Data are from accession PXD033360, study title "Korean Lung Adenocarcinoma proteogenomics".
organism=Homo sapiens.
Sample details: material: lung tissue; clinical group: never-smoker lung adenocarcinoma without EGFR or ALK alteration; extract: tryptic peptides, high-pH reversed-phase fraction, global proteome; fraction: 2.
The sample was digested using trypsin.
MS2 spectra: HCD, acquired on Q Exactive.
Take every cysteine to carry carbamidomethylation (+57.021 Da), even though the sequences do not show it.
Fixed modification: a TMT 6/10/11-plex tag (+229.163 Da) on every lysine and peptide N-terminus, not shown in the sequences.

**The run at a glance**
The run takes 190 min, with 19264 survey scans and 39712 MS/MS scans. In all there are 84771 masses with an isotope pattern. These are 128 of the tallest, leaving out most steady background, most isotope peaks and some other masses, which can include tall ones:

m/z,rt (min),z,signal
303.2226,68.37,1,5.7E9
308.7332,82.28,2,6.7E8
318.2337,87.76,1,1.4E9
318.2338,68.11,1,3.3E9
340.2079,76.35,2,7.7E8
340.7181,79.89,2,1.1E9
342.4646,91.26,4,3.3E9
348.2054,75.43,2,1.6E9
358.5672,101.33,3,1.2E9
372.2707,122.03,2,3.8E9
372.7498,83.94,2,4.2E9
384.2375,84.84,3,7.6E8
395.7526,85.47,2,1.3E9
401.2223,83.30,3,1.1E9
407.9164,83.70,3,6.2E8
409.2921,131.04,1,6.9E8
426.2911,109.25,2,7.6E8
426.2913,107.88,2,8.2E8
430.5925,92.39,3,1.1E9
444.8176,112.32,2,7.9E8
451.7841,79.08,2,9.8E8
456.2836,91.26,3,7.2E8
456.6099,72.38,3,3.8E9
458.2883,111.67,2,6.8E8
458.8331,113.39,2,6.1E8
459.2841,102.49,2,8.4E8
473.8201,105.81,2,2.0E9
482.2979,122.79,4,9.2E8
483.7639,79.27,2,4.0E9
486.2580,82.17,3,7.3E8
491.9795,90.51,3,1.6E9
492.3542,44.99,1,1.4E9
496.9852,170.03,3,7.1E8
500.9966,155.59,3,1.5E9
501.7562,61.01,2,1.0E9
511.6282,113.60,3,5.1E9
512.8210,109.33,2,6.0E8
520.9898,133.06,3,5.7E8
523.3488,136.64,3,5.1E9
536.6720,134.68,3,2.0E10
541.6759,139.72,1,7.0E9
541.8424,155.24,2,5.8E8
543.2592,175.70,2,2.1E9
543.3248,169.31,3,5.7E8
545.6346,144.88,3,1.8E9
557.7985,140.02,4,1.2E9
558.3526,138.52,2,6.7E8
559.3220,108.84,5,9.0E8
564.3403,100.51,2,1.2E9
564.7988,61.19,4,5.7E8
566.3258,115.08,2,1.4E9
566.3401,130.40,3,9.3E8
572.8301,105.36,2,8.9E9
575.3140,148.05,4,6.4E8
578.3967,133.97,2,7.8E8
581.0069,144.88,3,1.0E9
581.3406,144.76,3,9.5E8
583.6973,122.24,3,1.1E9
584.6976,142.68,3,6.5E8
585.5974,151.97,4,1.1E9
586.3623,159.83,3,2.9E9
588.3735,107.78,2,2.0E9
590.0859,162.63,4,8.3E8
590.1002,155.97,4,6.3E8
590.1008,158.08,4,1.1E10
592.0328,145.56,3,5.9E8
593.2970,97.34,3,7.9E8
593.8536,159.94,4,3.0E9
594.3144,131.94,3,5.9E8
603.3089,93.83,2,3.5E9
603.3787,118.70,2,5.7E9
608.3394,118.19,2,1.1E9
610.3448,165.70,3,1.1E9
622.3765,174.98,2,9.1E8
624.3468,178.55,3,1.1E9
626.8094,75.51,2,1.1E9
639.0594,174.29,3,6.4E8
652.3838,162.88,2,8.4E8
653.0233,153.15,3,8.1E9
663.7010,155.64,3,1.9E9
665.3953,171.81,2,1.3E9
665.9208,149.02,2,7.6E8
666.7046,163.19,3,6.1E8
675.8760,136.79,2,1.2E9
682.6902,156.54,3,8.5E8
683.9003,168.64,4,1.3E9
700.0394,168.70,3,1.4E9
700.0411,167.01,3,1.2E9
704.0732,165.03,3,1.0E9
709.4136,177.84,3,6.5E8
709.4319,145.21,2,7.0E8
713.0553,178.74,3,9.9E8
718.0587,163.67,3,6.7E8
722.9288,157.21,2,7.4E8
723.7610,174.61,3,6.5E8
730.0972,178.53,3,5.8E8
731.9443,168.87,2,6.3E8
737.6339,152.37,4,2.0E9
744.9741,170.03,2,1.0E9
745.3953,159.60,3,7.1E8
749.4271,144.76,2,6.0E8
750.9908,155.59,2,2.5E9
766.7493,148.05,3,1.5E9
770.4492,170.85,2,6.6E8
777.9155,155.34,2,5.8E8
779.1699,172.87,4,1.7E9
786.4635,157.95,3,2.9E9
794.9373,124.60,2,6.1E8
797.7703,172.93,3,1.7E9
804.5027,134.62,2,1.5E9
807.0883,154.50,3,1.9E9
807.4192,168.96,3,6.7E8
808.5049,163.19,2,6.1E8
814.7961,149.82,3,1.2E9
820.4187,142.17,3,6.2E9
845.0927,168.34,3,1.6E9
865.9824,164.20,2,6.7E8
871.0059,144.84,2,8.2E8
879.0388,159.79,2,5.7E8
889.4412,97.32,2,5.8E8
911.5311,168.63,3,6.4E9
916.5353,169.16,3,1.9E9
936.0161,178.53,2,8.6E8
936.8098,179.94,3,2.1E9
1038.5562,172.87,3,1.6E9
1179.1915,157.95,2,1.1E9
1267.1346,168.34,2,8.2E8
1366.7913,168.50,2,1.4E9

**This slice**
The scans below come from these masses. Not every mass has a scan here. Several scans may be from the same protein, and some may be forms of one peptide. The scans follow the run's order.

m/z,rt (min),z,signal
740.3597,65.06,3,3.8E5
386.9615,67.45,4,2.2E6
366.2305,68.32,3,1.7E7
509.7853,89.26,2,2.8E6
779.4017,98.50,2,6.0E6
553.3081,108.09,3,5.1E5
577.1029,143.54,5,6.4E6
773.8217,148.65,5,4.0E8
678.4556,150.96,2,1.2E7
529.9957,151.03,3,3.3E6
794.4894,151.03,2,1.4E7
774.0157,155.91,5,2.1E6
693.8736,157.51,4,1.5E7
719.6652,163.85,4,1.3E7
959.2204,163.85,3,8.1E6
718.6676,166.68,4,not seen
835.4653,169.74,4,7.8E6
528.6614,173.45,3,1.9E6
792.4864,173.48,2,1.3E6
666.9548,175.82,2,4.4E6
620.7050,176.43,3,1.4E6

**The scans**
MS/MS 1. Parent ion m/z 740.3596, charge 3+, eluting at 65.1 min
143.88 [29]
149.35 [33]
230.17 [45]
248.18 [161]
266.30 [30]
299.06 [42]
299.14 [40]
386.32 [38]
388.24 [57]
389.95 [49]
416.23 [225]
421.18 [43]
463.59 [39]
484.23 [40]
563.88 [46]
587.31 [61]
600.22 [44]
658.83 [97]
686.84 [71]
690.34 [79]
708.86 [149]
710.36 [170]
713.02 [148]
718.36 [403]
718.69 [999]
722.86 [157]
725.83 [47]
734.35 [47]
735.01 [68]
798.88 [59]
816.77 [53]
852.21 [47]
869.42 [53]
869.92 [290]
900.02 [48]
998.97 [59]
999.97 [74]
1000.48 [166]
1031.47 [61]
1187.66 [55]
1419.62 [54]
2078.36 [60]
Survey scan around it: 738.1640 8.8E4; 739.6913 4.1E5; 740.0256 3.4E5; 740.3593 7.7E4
Sequence: none found

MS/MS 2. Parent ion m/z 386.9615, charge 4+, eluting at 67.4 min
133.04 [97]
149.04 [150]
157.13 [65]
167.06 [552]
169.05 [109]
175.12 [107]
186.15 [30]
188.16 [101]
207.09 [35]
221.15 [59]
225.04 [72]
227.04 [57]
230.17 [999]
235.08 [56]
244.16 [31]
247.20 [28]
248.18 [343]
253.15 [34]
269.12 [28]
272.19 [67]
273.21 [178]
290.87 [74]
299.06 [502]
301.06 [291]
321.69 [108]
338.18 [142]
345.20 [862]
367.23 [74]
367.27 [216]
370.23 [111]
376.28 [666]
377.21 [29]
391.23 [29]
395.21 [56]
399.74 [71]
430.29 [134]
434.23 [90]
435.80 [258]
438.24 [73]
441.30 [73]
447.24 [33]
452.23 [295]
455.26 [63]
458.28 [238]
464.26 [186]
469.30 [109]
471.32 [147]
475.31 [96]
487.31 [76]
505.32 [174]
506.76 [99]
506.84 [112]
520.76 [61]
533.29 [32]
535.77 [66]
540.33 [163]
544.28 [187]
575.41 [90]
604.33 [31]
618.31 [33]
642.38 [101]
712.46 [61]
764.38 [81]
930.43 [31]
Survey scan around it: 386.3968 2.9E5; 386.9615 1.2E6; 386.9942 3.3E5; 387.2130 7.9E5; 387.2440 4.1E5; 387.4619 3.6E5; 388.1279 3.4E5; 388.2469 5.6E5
Sequence: DLCERHEK (prob. 0.99)
Matched peaks: 230.17 = intact tag; 345.20 = b1+; 376.28 = y1+; 452.23 = b5++; 458.28 = b2+; 544.28 = y6++; 464.26 = y5++; 505.32 = y2+; 430.29 = a2+; 321.69 = y3++; 642.38 = y3+; 133.04 = immonium C(cam); 487.31 = y2-H2O+; 399.74 = y4++; 535.77 = y6-NH3++; 455.26 = y5-H2O++; 520.76 = b6++; 618.31 = b3+; 244.16 = y2-H2O++; 391.23 = y4-NH3++

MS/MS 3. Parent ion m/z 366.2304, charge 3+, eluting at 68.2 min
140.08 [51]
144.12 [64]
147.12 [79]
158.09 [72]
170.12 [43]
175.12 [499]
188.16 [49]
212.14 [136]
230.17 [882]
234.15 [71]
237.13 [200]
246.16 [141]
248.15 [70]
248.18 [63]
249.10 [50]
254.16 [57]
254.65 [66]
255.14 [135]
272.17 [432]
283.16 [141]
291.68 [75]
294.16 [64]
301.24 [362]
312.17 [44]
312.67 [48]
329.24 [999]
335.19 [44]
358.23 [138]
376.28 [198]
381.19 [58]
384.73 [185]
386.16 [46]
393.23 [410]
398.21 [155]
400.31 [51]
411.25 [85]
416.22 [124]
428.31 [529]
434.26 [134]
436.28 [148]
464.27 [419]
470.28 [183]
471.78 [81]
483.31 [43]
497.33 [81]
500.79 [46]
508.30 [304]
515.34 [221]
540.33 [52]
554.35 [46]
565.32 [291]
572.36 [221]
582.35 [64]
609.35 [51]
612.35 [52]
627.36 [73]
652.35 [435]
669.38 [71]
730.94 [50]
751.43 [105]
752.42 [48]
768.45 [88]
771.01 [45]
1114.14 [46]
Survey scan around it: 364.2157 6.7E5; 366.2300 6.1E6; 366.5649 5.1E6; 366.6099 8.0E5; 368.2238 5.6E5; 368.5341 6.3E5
Sequence: VVSGPRPR (prob. 0.99)
Matched peaks: 329.24 = b1+; 230.17 = intact tag; 428.31 = b2+; 175.12 = y1+; 652.35 = y6-NH3+; 272.17 = y2+; 301.24 = a1+; 508.30 = y4-NH3+; 565.32 = y5-NH3+; 572.36 = b4+; 515.34 = b3+; 384.73 = y7++; 398.21 = internal-SGPR; 283.16 = y5-NH3++; 255.14 = y2-NH3+; 751.43 = y7-NH3+; 768.45 = y7+; 411.25 = y3-NH3+; 497.33 = b3-H2O+; 291.68 = y5++; 158.09 = y1-NH3+; 669.38 = y6+; 254.65 = y4-NH3++; 582.35 = y5+; 254.16 = y2-H2O+; 400.31 = a2+; 554.35 = b4-H2O+; 335.19 = y6++

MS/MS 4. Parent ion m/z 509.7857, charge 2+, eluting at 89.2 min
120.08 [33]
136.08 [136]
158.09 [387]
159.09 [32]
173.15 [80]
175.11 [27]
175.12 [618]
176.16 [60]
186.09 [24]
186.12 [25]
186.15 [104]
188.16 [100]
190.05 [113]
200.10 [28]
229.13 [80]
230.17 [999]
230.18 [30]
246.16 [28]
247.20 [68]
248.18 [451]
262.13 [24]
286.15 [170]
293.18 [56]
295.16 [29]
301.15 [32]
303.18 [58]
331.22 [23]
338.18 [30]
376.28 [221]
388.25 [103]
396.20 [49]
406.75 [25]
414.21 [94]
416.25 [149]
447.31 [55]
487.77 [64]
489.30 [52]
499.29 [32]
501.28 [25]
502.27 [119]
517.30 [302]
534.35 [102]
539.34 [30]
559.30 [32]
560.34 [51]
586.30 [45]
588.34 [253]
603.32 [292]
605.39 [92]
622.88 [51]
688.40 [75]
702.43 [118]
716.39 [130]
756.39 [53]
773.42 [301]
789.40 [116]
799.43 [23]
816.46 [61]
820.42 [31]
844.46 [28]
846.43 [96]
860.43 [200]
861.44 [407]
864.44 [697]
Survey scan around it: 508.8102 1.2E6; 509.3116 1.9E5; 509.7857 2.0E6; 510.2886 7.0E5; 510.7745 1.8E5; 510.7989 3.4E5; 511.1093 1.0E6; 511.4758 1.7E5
Sequence: WTAQGAR (prob. 0.80) or anything else (prob. 0.20)
Matched peaks: 230.17 = intact tag; 175.12 = y1+; 158.09 = y1-NH3+; 517.30 = b2+; 773.42 = b5+; 603.32 = y6+; 588.34 = b3+; 286.15 = y3-NH3+; 416.25 = b1+; 716.39 = b4+; 502.27 = y5+; 388.25 = a1+; 414.21 = y4-NH3+; 229.13 = y2-NH3+; 688.40 = a4+; 816.46 = a6+; 303.18 = y3+; 756.39 = b5-NH3+; 489.30 = a2+; 560.34 = a3+; 586.30 = y6-NH3+; 301.15 = internal-TAQ; 159.09 = immonium W; 499.29 = b2-H2O+; 844.46 = b6+; 200.10 = internal-AQ; 246.16 = y2+; 186.09 = internal-QG

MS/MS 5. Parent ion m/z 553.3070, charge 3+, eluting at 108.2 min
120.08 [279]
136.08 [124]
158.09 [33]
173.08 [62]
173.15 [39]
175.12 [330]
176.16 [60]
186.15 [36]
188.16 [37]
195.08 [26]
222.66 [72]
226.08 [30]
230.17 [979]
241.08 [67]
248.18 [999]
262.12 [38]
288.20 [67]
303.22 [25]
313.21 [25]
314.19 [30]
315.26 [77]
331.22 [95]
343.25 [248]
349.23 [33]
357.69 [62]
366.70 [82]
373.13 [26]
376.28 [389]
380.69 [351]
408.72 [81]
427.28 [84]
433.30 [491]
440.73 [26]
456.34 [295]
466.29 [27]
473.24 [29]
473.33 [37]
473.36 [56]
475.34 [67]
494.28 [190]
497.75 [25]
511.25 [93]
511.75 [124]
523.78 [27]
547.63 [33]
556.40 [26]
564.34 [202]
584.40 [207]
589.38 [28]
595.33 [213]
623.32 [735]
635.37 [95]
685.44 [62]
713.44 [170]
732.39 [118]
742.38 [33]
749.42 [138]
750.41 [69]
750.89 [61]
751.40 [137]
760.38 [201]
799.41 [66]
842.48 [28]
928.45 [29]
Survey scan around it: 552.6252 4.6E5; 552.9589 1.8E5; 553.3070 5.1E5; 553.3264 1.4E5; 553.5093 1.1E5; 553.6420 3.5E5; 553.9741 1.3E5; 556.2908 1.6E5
Sequence: LLQEENEELRR (prob. 0.99)
Matched peaks: 230.17 = intact tag; 175.12 = y1+; 456.34 = b2+; 343.25 = b1+; 584.40 = b3+; 713.44 = b4+; 331.22 = y2+; 427.28 = y3-NH3+; 408.72 = y6++; 315.26 = a1+; 222.66 = y3++; 799.41 = y6-NH3+; 685.44 = a4+; 547.63 = p-NH3+++; 158.09 = y1-NH3+; 314.19 = y2-NH3+; 928.45 = y7-NH3+; 473.24 = y7++; 842.48 = b5+; 373.13 = internal-EEN; 556.40 = a3+; 313.21 = y2-H2O+

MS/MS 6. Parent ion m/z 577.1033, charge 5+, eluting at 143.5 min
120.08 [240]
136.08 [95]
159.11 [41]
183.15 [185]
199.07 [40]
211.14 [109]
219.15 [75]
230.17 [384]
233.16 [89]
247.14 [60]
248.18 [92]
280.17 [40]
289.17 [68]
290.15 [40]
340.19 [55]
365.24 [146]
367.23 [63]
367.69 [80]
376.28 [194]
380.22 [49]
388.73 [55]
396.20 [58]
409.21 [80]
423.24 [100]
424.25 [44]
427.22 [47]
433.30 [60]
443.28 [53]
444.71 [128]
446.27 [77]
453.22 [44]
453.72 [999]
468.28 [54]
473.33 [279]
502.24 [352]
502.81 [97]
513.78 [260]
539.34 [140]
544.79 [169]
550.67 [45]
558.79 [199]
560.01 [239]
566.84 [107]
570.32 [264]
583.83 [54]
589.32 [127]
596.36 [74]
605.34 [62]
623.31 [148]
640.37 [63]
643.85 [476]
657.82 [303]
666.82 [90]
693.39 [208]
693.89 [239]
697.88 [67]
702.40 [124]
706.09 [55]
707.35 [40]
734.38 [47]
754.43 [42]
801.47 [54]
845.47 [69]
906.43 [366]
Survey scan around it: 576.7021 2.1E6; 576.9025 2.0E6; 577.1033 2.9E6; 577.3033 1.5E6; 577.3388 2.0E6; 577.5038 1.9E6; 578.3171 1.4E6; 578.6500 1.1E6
Sequence: HTHEGDPLESVVFIYSMP[Oxidation]GYK at M+1 (prob. 0.55) or HTHEGDPLESVVFIYSM[Oxidation]PGYK at M+1 (prob. 0.35)
The doubt is over which residue is modified.
Matched peaks for the leading candidate: 453.72 = b6++; 230.17 = intact tag; 906.43 = b6+; 502.24 = b7++; 657.82 = b10-H2O++; 120.08 = immonium F; 558.79 = b8++; 376.28 = y1+; 183.15 = internal-PL-CO; 623.31 = b9++; 539.34 = y2+; 444.71 = b6-H2O++; 211.14 = internal-PL; 136.08 = immonium Y; 666.82 = b10++; 367.69 = b4++; 219.15 = internal-VF-CO; 596.36 = y3+; 367.23 = b1+; 605.34 = b3+; 247.14 = internal-VF; 396.20 = b5++; 340.19 = internal-PLE; 468.28 = b2+; 427.22 = internal-PLES; 734.38 = b4+; 707.35 = b11-H2O++

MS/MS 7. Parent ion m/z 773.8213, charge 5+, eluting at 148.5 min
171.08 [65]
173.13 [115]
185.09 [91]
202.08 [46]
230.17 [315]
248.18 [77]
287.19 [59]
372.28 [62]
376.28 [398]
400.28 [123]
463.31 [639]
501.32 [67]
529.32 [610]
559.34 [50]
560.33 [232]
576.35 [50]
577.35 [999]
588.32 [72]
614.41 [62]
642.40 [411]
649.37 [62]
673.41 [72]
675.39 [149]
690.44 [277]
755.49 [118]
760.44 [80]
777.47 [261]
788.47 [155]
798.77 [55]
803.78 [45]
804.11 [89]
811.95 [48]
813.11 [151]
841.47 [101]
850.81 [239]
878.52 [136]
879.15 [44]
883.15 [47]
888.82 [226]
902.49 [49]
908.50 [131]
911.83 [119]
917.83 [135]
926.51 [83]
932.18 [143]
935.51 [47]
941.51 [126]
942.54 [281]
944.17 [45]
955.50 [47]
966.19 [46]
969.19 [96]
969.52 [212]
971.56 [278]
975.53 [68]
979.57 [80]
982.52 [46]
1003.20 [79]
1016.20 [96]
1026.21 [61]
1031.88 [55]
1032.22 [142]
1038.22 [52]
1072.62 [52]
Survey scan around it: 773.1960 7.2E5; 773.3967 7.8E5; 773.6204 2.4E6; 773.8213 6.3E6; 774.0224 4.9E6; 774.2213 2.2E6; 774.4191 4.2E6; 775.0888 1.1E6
Sequence: GIEILTDM[Oxidation]SRPVELSDRETLLNSATTSLNSK (prob. 0.90)
Matched peaks: 577.35 = y3+; 463.31 = y2+; 529.32 = b3+; 642.40 = b4+; 376.28 = y1+; 230.17 = intact tag; 971.56 = b7+; 690.44 = y4+; 777.47 = y5+; 560.33 = y3-NH3+; 878.52 = y6+; 400.28 = b2+; 755.49 = b5+; 760.44 = y5-NH3+; 979.57 = y7+; 673.41 = y4-NH3+; 501.32 = a3+; 614.41 = a4+; 372.28 = a2+; 287.19 = b1+; 559.34 = y3-H2O+; 202.08 = internal-NS

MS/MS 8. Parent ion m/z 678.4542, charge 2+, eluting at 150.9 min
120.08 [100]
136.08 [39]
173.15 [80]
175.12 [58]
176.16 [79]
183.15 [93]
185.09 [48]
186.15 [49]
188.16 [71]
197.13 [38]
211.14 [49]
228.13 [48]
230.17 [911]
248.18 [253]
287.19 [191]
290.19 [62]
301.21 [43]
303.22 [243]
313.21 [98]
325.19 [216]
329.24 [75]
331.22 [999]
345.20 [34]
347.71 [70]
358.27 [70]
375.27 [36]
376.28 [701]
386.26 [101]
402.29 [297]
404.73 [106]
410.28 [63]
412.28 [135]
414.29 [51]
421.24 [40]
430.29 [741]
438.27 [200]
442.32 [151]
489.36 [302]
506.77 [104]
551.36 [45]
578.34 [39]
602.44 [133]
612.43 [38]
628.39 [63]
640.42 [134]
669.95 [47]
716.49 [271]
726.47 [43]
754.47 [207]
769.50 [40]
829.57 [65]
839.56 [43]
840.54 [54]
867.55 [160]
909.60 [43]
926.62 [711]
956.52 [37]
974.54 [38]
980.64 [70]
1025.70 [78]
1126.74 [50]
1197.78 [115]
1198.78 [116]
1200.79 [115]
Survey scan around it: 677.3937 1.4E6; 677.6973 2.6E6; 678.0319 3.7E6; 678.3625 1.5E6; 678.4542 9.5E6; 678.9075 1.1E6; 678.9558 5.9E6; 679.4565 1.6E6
Sequence: TVPINLIK (prob. 0.99)
Matched peaks: 331.22 = b1+; 230.17 = intact tag; 430.29 = b2+; 926.62 = y6+; 376.28 = y1+; 489.36 = y2+; 402.29 = a2+; 716.49 = y4+; 303.22 = a1+; 325.19 = internal-PIN; 754.47 = b5+; 438.27 = internal-PINL; 867.55 = b6+; 412.28 = b2-H2O+; 640.42 = b4+; 602.44 = y3+; 183.15 = internal-PI-CO; 1025.70 = y7+; 358.27 = y1-H2O+; 980.64 = b7+; 829.57 = y5+; 211.14 = internal-PI; 228.13 = internal-IN; 669.95 = p-NH3++; 551.36 = internal-PINLI; 839.56 = a6+; 726.47 = a5+; 909.60 = y6-NH3+; 612.43 = a4+; 197.13 = internal-VP

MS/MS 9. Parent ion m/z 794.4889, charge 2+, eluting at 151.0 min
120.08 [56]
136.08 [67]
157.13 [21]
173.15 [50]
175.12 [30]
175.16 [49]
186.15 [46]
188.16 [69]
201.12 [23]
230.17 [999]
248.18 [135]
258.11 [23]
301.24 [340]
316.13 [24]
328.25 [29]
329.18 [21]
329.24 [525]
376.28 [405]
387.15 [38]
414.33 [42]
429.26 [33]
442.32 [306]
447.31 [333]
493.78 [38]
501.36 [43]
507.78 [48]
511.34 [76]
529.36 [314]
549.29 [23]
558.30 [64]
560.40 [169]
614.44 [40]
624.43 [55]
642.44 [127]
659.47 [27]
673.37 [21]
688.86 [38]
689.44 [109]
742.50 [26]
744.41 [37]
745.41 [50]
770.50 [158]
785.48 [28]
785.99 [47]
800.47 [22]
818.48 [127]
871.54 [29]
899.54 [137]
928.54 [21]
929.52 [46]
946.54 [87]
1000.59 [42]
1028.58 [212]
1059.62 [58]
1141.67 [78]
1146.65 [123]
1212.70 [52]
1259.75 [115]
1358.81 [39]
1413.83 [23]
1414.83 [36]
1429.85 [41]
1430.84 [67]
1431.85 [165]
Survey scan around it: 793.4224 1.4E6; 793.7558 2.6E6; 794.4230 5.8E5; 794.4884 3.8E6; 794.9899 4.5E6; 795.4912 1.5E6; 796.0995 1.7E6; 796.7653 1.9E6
Sequence: VLSLQEEIAK (prob. 0.99)
Matched peaks: 230.17 = intact tag; 329.24 = b1+; 376.28 = y1+; 301.24 = a1+; 447.31 = y2+; 529.36 = b3+; 442.32 = b2+; 1028.58 = b7+; 560.40 = y3+; 770.50 = b5+; 899.54 = b6+; 818.48 = y5+; 642.44 = b4+; 1146.65 = y8+; 1259.75 = y9+; 689.44 = y4+; 946.54 = y6+; 1141.67 = b8+; 511.34 = b3-H2O+; 1059.62 = y7+; 624.43 = b4-H2O+; 1212.70 = b9+; 785.99 = p-H2O++ isotope; 929.52 = y6-NH3+; 501.36 = a3+; 414.33 = a2+; 1000.59 = a7+; 614.44 = a4+; 387.15 = internal-QEE; 871.54 = a6+; 785.48 = p-H2O++; 742.50 = a5+; 258.11 = internal-QE; 201.12 = internal-LS; 800.47 = y5-H2O+; 928.54 = y6-H2O+; 329.18 = internal-SLQ

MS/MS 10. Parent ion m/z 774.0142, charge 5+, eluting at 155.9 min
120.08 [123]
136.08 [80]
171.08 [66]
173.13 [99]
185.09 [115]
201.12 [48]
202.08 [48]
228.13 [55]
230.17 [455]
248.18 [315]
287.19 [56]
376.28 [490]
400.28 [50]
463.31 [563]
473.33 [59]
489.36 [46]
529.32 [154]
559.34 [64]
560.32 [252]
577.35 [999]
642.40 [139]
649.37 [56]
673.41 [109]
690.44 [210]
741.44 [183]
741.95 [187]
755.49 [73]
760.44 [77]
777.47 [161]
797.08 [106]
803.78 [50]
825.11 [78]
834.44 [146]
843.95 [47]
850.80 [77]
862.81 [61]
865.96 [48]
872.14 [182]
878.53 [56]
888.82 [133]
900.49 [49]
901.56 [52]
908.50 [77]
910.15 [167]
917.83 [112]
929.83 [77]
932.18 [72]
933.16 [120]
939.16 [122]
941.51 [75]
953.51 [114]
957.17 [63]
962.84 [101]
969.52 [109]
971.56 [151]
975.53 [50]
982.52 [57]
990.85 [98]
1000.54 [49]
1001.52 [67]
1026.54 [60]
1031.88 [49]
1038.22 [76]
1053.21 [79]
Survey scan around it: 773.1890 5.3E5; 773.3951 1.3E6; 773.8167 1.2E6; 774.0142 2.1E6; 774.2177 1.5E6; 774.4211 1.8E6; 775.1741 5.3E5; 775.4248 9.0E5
Relative to scan 7, the neutral mass is about 0.96 Da heavier. The peaks in common include that scan's b4+, b5+, b7+, y1+, y2+, y3+, y4+ and y5+.
Sequence: GIEILTDM[Oxidation]SRPVELSDRETLLN[Deamidated]SATTSLNSK (prob. 0.60) or GIEILTDM[Oxidation]SRPVELSDR[Deamidated]ETLLNSATTSLNSK (prob. 0.25) or anything else (prob. 0.15)
The doubt is over which residue is modified.
Matched peaks for the leading candidate: 577.35 = y3+; 463.31 = y2+; 376.28 = y1+; 230.17 = intact tag; 560.32 = y3-NH3+; 690.44 = y4+; 872.14 = b21+++; 777.47 = y5+; 529.32 = b3+; 971.56 = b7+; 834.44 = b20+++; 642.40 = b4+; 673.41 = y4-NH3+; 173.13 = internal-LS-CO; 760.44 = y5-NH3+; 755.49 = b5+; 1001.52 = b16++; 559.34 = y3-H2O+; 287.19 = b1+; 228.13 = internal-LN; 400.28 = b2+; 900.49 = b14++; 202.08 = internal-NS; 201.12 = internal-LS; 843.95 = b13++

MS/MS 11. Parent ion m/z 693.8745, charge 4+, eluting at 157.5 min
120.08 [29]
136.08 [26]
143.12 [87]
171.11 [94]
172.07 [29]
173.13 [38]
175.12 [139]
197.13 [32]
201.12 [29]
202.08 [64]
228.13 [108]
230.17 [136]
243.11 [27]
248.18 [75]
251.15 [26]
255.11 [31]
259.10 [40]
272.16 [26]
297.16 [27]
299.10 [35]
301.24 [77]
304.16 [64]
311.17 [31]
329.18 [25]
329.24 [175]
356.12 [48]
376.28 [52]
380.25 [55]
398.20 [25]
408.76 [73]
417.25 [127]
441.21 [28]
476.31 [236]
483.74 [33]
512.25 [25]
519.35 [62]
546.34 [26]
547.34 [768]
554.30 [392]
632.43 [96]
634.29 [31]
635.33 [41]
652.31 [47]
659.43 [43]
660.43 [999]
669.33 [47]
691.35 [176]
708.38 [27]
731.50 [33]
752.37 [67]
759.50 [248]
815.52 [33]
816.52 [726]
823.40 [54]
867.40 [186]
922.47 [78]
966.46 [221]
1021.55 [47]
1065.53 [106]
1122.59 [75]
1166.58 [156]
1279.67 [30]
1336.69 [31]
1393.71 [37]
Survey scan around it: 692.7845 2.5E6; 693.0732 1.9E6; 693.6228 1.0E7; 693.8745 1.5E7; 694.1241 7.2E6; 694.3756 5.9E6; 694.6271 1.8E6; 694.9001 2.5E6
Sequence: VFALVGLGAGNSGGLTVVDM[Oxidation]DHIER (prob. 0.90)
Matched peaks: 660.43 = b4+; 547.34 = b3+; 816.52 = b6+; 554.30 = y4+; 759.50 = b5+; 476.31 = b2+; 966.46 = y8-CH4SO+; 867.40 = y7-CH4SO+; 329.24 = b1+; 1166.58 = y10-CH4SO+; 175.12 = y1+; 230.17 = intact tag; 417.25 = y3+; 228.13 = internal-GLG; 1065.53 = y9-CH4SO+; 632.43 = a4+; 171.11 = internal-GL; 143.12 = internal-GL-CO; 301.24 = a1+; 752.37 = y6-CH4SO+; 202.08 = internal-NS; 304.16 = y2+; 519.35 = a3+; 652.31 = y5-NH3+; 669.33 = y5+; 259.10 = internal-GNS; 173.13 = internal-TV-CO; 1393.71 = y13-CH4SO+; 731.50 = a5+; 1336.69 = y12-CH4SO+; 1279.67 = y11-CH4SO+; 172.07 = internal-GN; 120.08 = immonium F; 201.12 = internal-TV; 243.11 = internal-AGN; 251.15 = internal-HI; 272.16 = internal-GLT; 329.18 = internal-GGLT

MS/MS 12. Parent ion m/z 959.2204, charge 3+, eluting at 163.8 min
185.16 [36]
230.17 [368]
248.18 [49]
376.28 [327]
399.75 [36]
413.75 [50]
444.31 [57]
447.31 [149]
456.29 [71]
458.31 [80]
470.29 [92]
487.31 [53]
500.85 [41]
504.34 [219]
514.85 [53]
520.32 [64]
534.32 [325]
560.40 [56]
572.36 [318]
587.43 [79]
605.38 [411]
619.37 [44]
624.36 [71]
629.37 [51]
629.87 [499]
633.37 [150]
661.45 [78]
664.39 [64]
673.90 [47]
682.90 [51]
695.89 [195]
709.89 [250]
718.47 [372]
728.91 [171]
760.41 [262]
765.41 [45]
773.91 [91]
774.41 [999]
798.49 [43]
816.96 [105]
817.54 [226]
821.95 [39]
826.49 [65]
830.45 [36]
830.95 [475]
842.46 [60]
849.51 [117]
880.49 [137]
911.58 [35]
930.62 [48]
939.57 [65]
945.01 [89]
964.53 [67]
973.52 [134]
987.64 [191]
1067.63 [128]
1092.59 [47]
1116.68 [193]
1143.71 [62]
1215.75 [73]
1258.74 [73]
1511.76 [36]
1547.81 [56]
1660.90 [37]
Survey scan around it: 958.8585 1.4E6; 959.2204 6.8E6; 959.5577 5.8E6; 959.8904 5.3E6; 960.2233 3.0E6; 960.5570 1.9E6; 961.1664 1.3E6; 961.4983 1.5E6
Sequence: KLGGTIDDCELVEGLVLTQK (prob. 0.99)
Matched peaks: 774.41 = b10++; 629.87 = b8++; 830.95 = b11++; 605.38 = y3+; 718.47 = y4+; 230.17 = intact tag; 376.28 = y1+; 572.36 = b7++; 709.89 = b9++; 817.54 = y5+; 504.34 = y2+; 1116.68 = y8+; 987.64 = y7+; 880.49 = b12++; 973.52 = b14++; 945.01 = b13++; 458.31 = b5++; 587.43 = b1+; 1215.75 = y9+; 1258.74 = b8+; 1143.71 = b7+; 1547.81 = b10+; 487.31 = y2-NH3+; 514.85 = b6++; 930.62 = y6+; 765.41 = b10-H2O++; 821.95 = b11-H2O++; 1660.90 = b11+

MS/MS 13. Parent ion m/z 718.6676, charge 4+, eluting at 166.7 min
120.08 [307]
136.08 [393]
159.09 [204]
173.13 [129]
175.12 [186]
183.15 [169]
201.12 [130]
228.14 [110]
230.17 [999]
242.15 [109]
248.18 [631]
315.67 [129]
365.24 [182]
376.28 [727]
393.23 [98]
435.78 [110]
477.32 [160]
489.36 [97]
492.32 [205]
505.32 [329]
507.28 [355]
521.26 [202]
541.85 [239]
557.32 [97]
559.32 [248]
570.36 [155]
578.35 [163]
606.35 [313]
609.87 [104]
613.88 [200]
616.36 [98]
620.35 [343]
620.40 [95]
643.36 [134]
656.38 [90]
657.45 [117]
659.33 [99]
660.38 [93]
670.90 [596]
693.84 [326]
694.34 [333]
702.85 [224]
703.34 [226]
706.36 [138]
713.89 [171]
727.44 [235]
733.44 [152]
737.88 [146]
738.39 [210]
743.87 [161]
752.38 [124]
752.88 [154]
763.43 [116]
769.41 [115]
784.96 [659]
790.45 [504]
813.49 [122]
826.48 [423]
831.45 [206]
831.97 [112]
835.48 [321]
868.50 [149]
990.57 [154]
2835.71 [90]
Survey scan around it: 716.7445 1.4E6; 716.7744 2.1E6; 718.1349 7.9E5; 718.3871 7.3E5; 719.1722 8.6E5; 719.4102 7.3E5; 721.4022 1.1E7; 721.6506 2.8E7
Sequence: GKPEIVGSNLDTLVSIGLDEK (prob. 0.90)
Matched peaks: 230.17 = intact tag; 376.28 = y1+; 784.96 = b11++; 670.90 = b9++; 790.45 = y5+; 826.48 = b12-H2O++; 620.35 = y3+; 505.32 = y2+; 835.48 = b12++; 541.85 = b6++; 727.44 = b10++; 492.32 = b5++; 613.88 = b8++; 570.36 = b7++; 990.57 = y7+; 733.44 = y4+; 435.78 = b4++

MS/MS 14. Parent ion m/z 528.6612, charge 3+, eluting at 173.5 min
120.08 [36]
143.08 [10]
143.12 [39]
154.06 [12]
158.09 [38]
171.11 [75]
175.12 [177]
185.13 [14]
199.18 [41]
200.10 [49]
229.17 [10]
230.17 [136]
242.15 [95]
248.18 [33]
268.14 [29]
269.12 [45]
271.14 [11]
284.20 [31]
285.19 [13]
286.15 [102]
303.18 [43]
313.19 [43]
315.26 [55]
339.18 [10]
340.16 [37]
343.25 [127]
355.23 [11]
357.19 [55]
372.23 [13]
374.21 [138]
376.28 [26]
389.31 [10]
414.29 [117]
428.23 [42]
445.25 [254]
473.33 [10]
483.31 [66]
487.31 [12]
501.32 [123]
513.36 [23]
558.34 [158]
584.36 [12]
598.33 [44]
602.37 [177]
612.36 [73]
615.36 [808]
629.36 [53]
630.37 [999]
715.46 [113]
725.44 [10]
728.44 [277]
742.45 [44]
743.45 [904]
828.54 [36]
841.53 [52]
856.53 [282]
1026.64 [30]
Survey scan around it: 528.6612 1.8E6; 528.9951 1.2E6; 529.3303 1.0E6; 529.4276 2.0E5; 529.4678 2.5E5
Sequence: LASELLLGLAAQR (prob. 0.99)
Matched peaks: 630.37 = b4+; 743.45 = b5+; 615.36 = y6+; 856.53 = b6+; 728.44 = y7+; 445.25 = y4+; 602.37 = a4+; 175.12 = y1+; 558.34 = y5+; 374.21 = y3+; 230.17 = intact tag; 343.25 = b1+; 501.32 = b3+; 414.29 = b2+; 715.46 = a5+; 286.15 = y2-NH3+; 242.15 = internal-GLA; 171.11 = internal-LG; 612.36 = b4-H2O+; 483.31 = b3-H2O+; 315.26 = a1+; 357.19 = y3-NH3+; 841.53 = y8+; 200.10 = internal-AQ; 598.33 = y6-NH3+; 313.19 = internal-GLAA; 303.18 = y2+; 428.23 = y4-NH3+; 143.12 = internal-LG-CO; 158.09 = y1-NH3+; 828.54 = a6+; 284.20 = internal-LLG; 1026.64 = b8+; 185.13 = internal-LA; 271.14 = internal-AAQ; 355.23 = internal-LGLA; 143.08 = internal-AA; 725.44 = b5-H2O+; 473.33 = a3+

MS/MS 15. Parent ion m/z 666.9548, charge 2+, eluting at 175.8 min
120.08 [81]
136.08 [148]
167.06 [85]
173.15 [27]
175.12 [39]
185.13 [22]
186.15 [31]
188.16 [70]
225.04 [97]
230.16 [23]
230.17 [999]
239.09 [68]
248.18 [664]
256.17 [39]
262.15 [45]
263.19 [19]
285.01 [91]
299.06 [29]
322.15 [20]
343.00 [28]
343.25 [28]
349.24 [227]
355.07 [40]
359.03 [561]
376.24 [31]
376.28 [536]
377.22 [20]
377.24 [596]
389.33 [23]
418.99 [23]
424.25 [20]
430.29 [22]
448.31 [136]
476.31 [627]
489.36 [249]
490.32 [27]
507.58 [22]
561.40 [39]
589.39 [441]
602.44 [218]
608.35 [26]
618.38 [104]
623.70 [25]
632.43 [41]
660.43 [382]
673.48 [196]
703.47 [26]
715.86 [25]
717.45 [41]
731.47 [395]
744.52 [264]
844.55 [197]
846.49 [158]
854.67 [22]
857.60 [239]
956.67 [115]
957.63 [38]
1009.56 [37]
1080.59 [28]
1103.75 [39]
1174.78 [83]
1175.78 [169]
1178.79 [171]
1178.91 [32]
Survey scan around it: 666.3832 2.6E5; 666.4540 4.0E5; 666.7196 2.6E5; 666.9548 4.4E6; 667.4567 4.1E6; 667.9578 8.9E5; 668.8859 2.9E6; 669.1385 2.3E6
Sequence: FVLAALLK (prob. 0.99)
Matched peaks: 230.17 = intact tag; 476.31 = b2+; 377.24 = b1+; 376.28 = y1+; 589.39 = b3+; 731.47 = b5+; 660.43 = b4+; 744.52 = y5+; 489.36 = y2+; 857.60 = y6+; 349.24 = a1+; 602.44 = y3+; 844.55 = b6+; 673.48 = y4+; 448.31 = a2+; 956.67 = y7+; 120.08 = immonium F; 632.43 = a4+; 561.40 = a3+; 256.17 = internal-LAA; 957.63 = b7+; 703.47 = a5+; 185.13 = internal-LA

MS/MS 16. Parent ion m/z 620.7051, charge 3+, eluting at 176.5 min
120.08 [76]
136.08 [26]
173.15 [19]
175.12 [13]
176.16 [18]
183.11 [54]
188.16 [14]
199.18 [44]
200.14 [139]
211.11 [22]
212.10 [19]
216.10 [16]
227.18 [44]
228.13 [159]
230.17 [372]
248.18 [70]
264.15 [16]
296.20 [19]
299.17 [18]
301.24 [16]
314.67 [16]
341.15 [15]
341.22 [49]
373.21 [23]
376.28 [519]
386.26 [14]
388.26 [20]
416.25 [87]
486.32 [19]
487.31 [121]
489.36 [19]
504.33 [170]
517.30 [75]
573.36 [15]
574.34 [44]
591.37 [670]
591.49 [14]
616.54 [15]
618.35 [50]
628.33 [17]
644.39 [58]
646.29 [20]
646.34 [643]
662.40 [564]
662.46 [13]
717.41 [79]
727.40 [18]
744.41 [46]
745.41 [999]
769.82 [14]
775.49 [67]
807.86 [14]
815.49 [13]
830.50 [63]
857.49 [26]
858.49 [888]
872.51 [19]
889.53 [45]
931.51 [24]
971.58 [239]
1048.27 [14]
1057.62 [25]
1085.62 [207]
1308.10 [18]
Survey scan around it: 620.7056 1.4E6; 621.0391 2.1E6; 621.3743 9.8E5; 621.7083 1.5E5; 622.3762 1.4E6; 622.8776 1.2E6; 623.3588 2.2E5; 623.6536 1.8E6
Sequence: WTEVLLNIASQK (prob. 0.99)
Matched peaks: 745.41 = b4+; 858.49 = b5+; 591.37 = y3+; 646.34 = b3+; 662.40 = y4+; 376.28 = y1+; 230.17 = intact tag; 971.58 = b6+; 1085.62 = b7+; 504.33 = y2+; 228.13 = internal-LN; 200.14 = internal-LN-CO; 487.31 = y2-NH3+; 416.25 = b1+; 717.41 = a4+; 517.30 = b2+; 775.49 = y5+; 830.50 = a5+; 644.39 = y4-H2O+; 618.35 = a3+; 341.22 = internal-LLN; 889.53 = y6+; 227.18 = internal-LL; 199.18 = internal-LL-CO; 574.34 = y3-NH3+; 1057.62 = a7+; 486.32 = y2-H2O+; 299.17 = internal-NIA; 727.40 = b4-H2O+; 628.33 = b3-H2O+; 216.10 = internal-SQ; 573.36 = y3-H2O+

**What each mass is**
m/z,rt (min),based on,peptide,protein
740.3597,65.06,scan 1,unknown,-
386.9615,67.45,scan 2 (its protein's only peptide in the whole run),DLCERHEK,SNX8 (rests on one peptide)
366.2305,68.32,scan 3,VVSGPRPR,UBA7
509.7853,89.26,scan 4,WTAQGAR (uncertain),-
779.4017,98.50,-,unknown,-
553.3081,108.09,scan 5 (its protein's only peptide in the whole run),LLQEENEELRR,TJAP1 (rests on one peptide)
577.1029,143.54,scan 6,HTHEGDPLESVVFIYSMP[Oxidation]GYK at M+1 (site uncertain),TWF2
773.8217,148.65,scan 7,GIEILTDM[Oxidation]SRPVELSDRETLLNSATTSLNSK,CCT4
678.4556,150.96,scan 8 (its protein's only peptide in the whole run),TVPINLIK,GSTZ1 (rests on one peptide)
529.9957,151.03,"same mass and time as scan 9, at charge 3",VLSLQEEIAK,MYO5A
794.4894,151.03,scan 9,VLSLQEEIAK,MYO5A
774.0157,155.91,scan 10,GIEILTDM[Oxidation]SRPVELSDRETLLN[Deamidated]SATTSLNSK (site uncertain),CCT4
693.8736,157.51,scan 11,VFALVGLGAGNSGGLTVVDM[Oxidation]DHIER,UBA7
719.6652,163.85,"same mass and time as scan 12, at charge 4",KLGGTIDDCELVEGLVLTQK,CCT4
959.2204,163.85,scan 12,KLGGTIDDCELVEGLVLTQK,CCT4
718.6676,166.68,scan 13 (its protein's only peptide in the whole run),GKPEIVGSNLDTLVSIGLDEK,NCAPD2 (rests on one peptide)
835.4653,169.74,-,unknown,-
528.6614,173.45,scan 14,LASELLLGLAAQR,HERC1
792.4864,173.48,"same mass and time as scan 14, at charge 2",LASELLLGLAAQR,HERC1
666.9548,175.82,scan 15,FVLAALLK,HERC1
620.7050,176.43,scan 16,WTEVLLNIASQK,HERC1

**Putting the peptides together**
- Scans 3 and 11: 2 peptides of Ubiquitin-like modifier-activating enzyme 7 (UBA7, P41226). These scans cover residues 450-474 and 871-878 of its 1012 residues.
- Scans 7, 10 and 12: 2 peptides of T-complex protein 1 subunit delta (CCT4, P50991). These scans cover residues 144-174 and 213-232 of its 539 residues.
- Scans 14, 15 and 16: 3 peptides of Probable E3 ubiquitin-protein ligase HERC1 (HERC1, Q15751). These scans cover residues 246-258, 1266-1273 and 1929-1940 of its 4861 residues.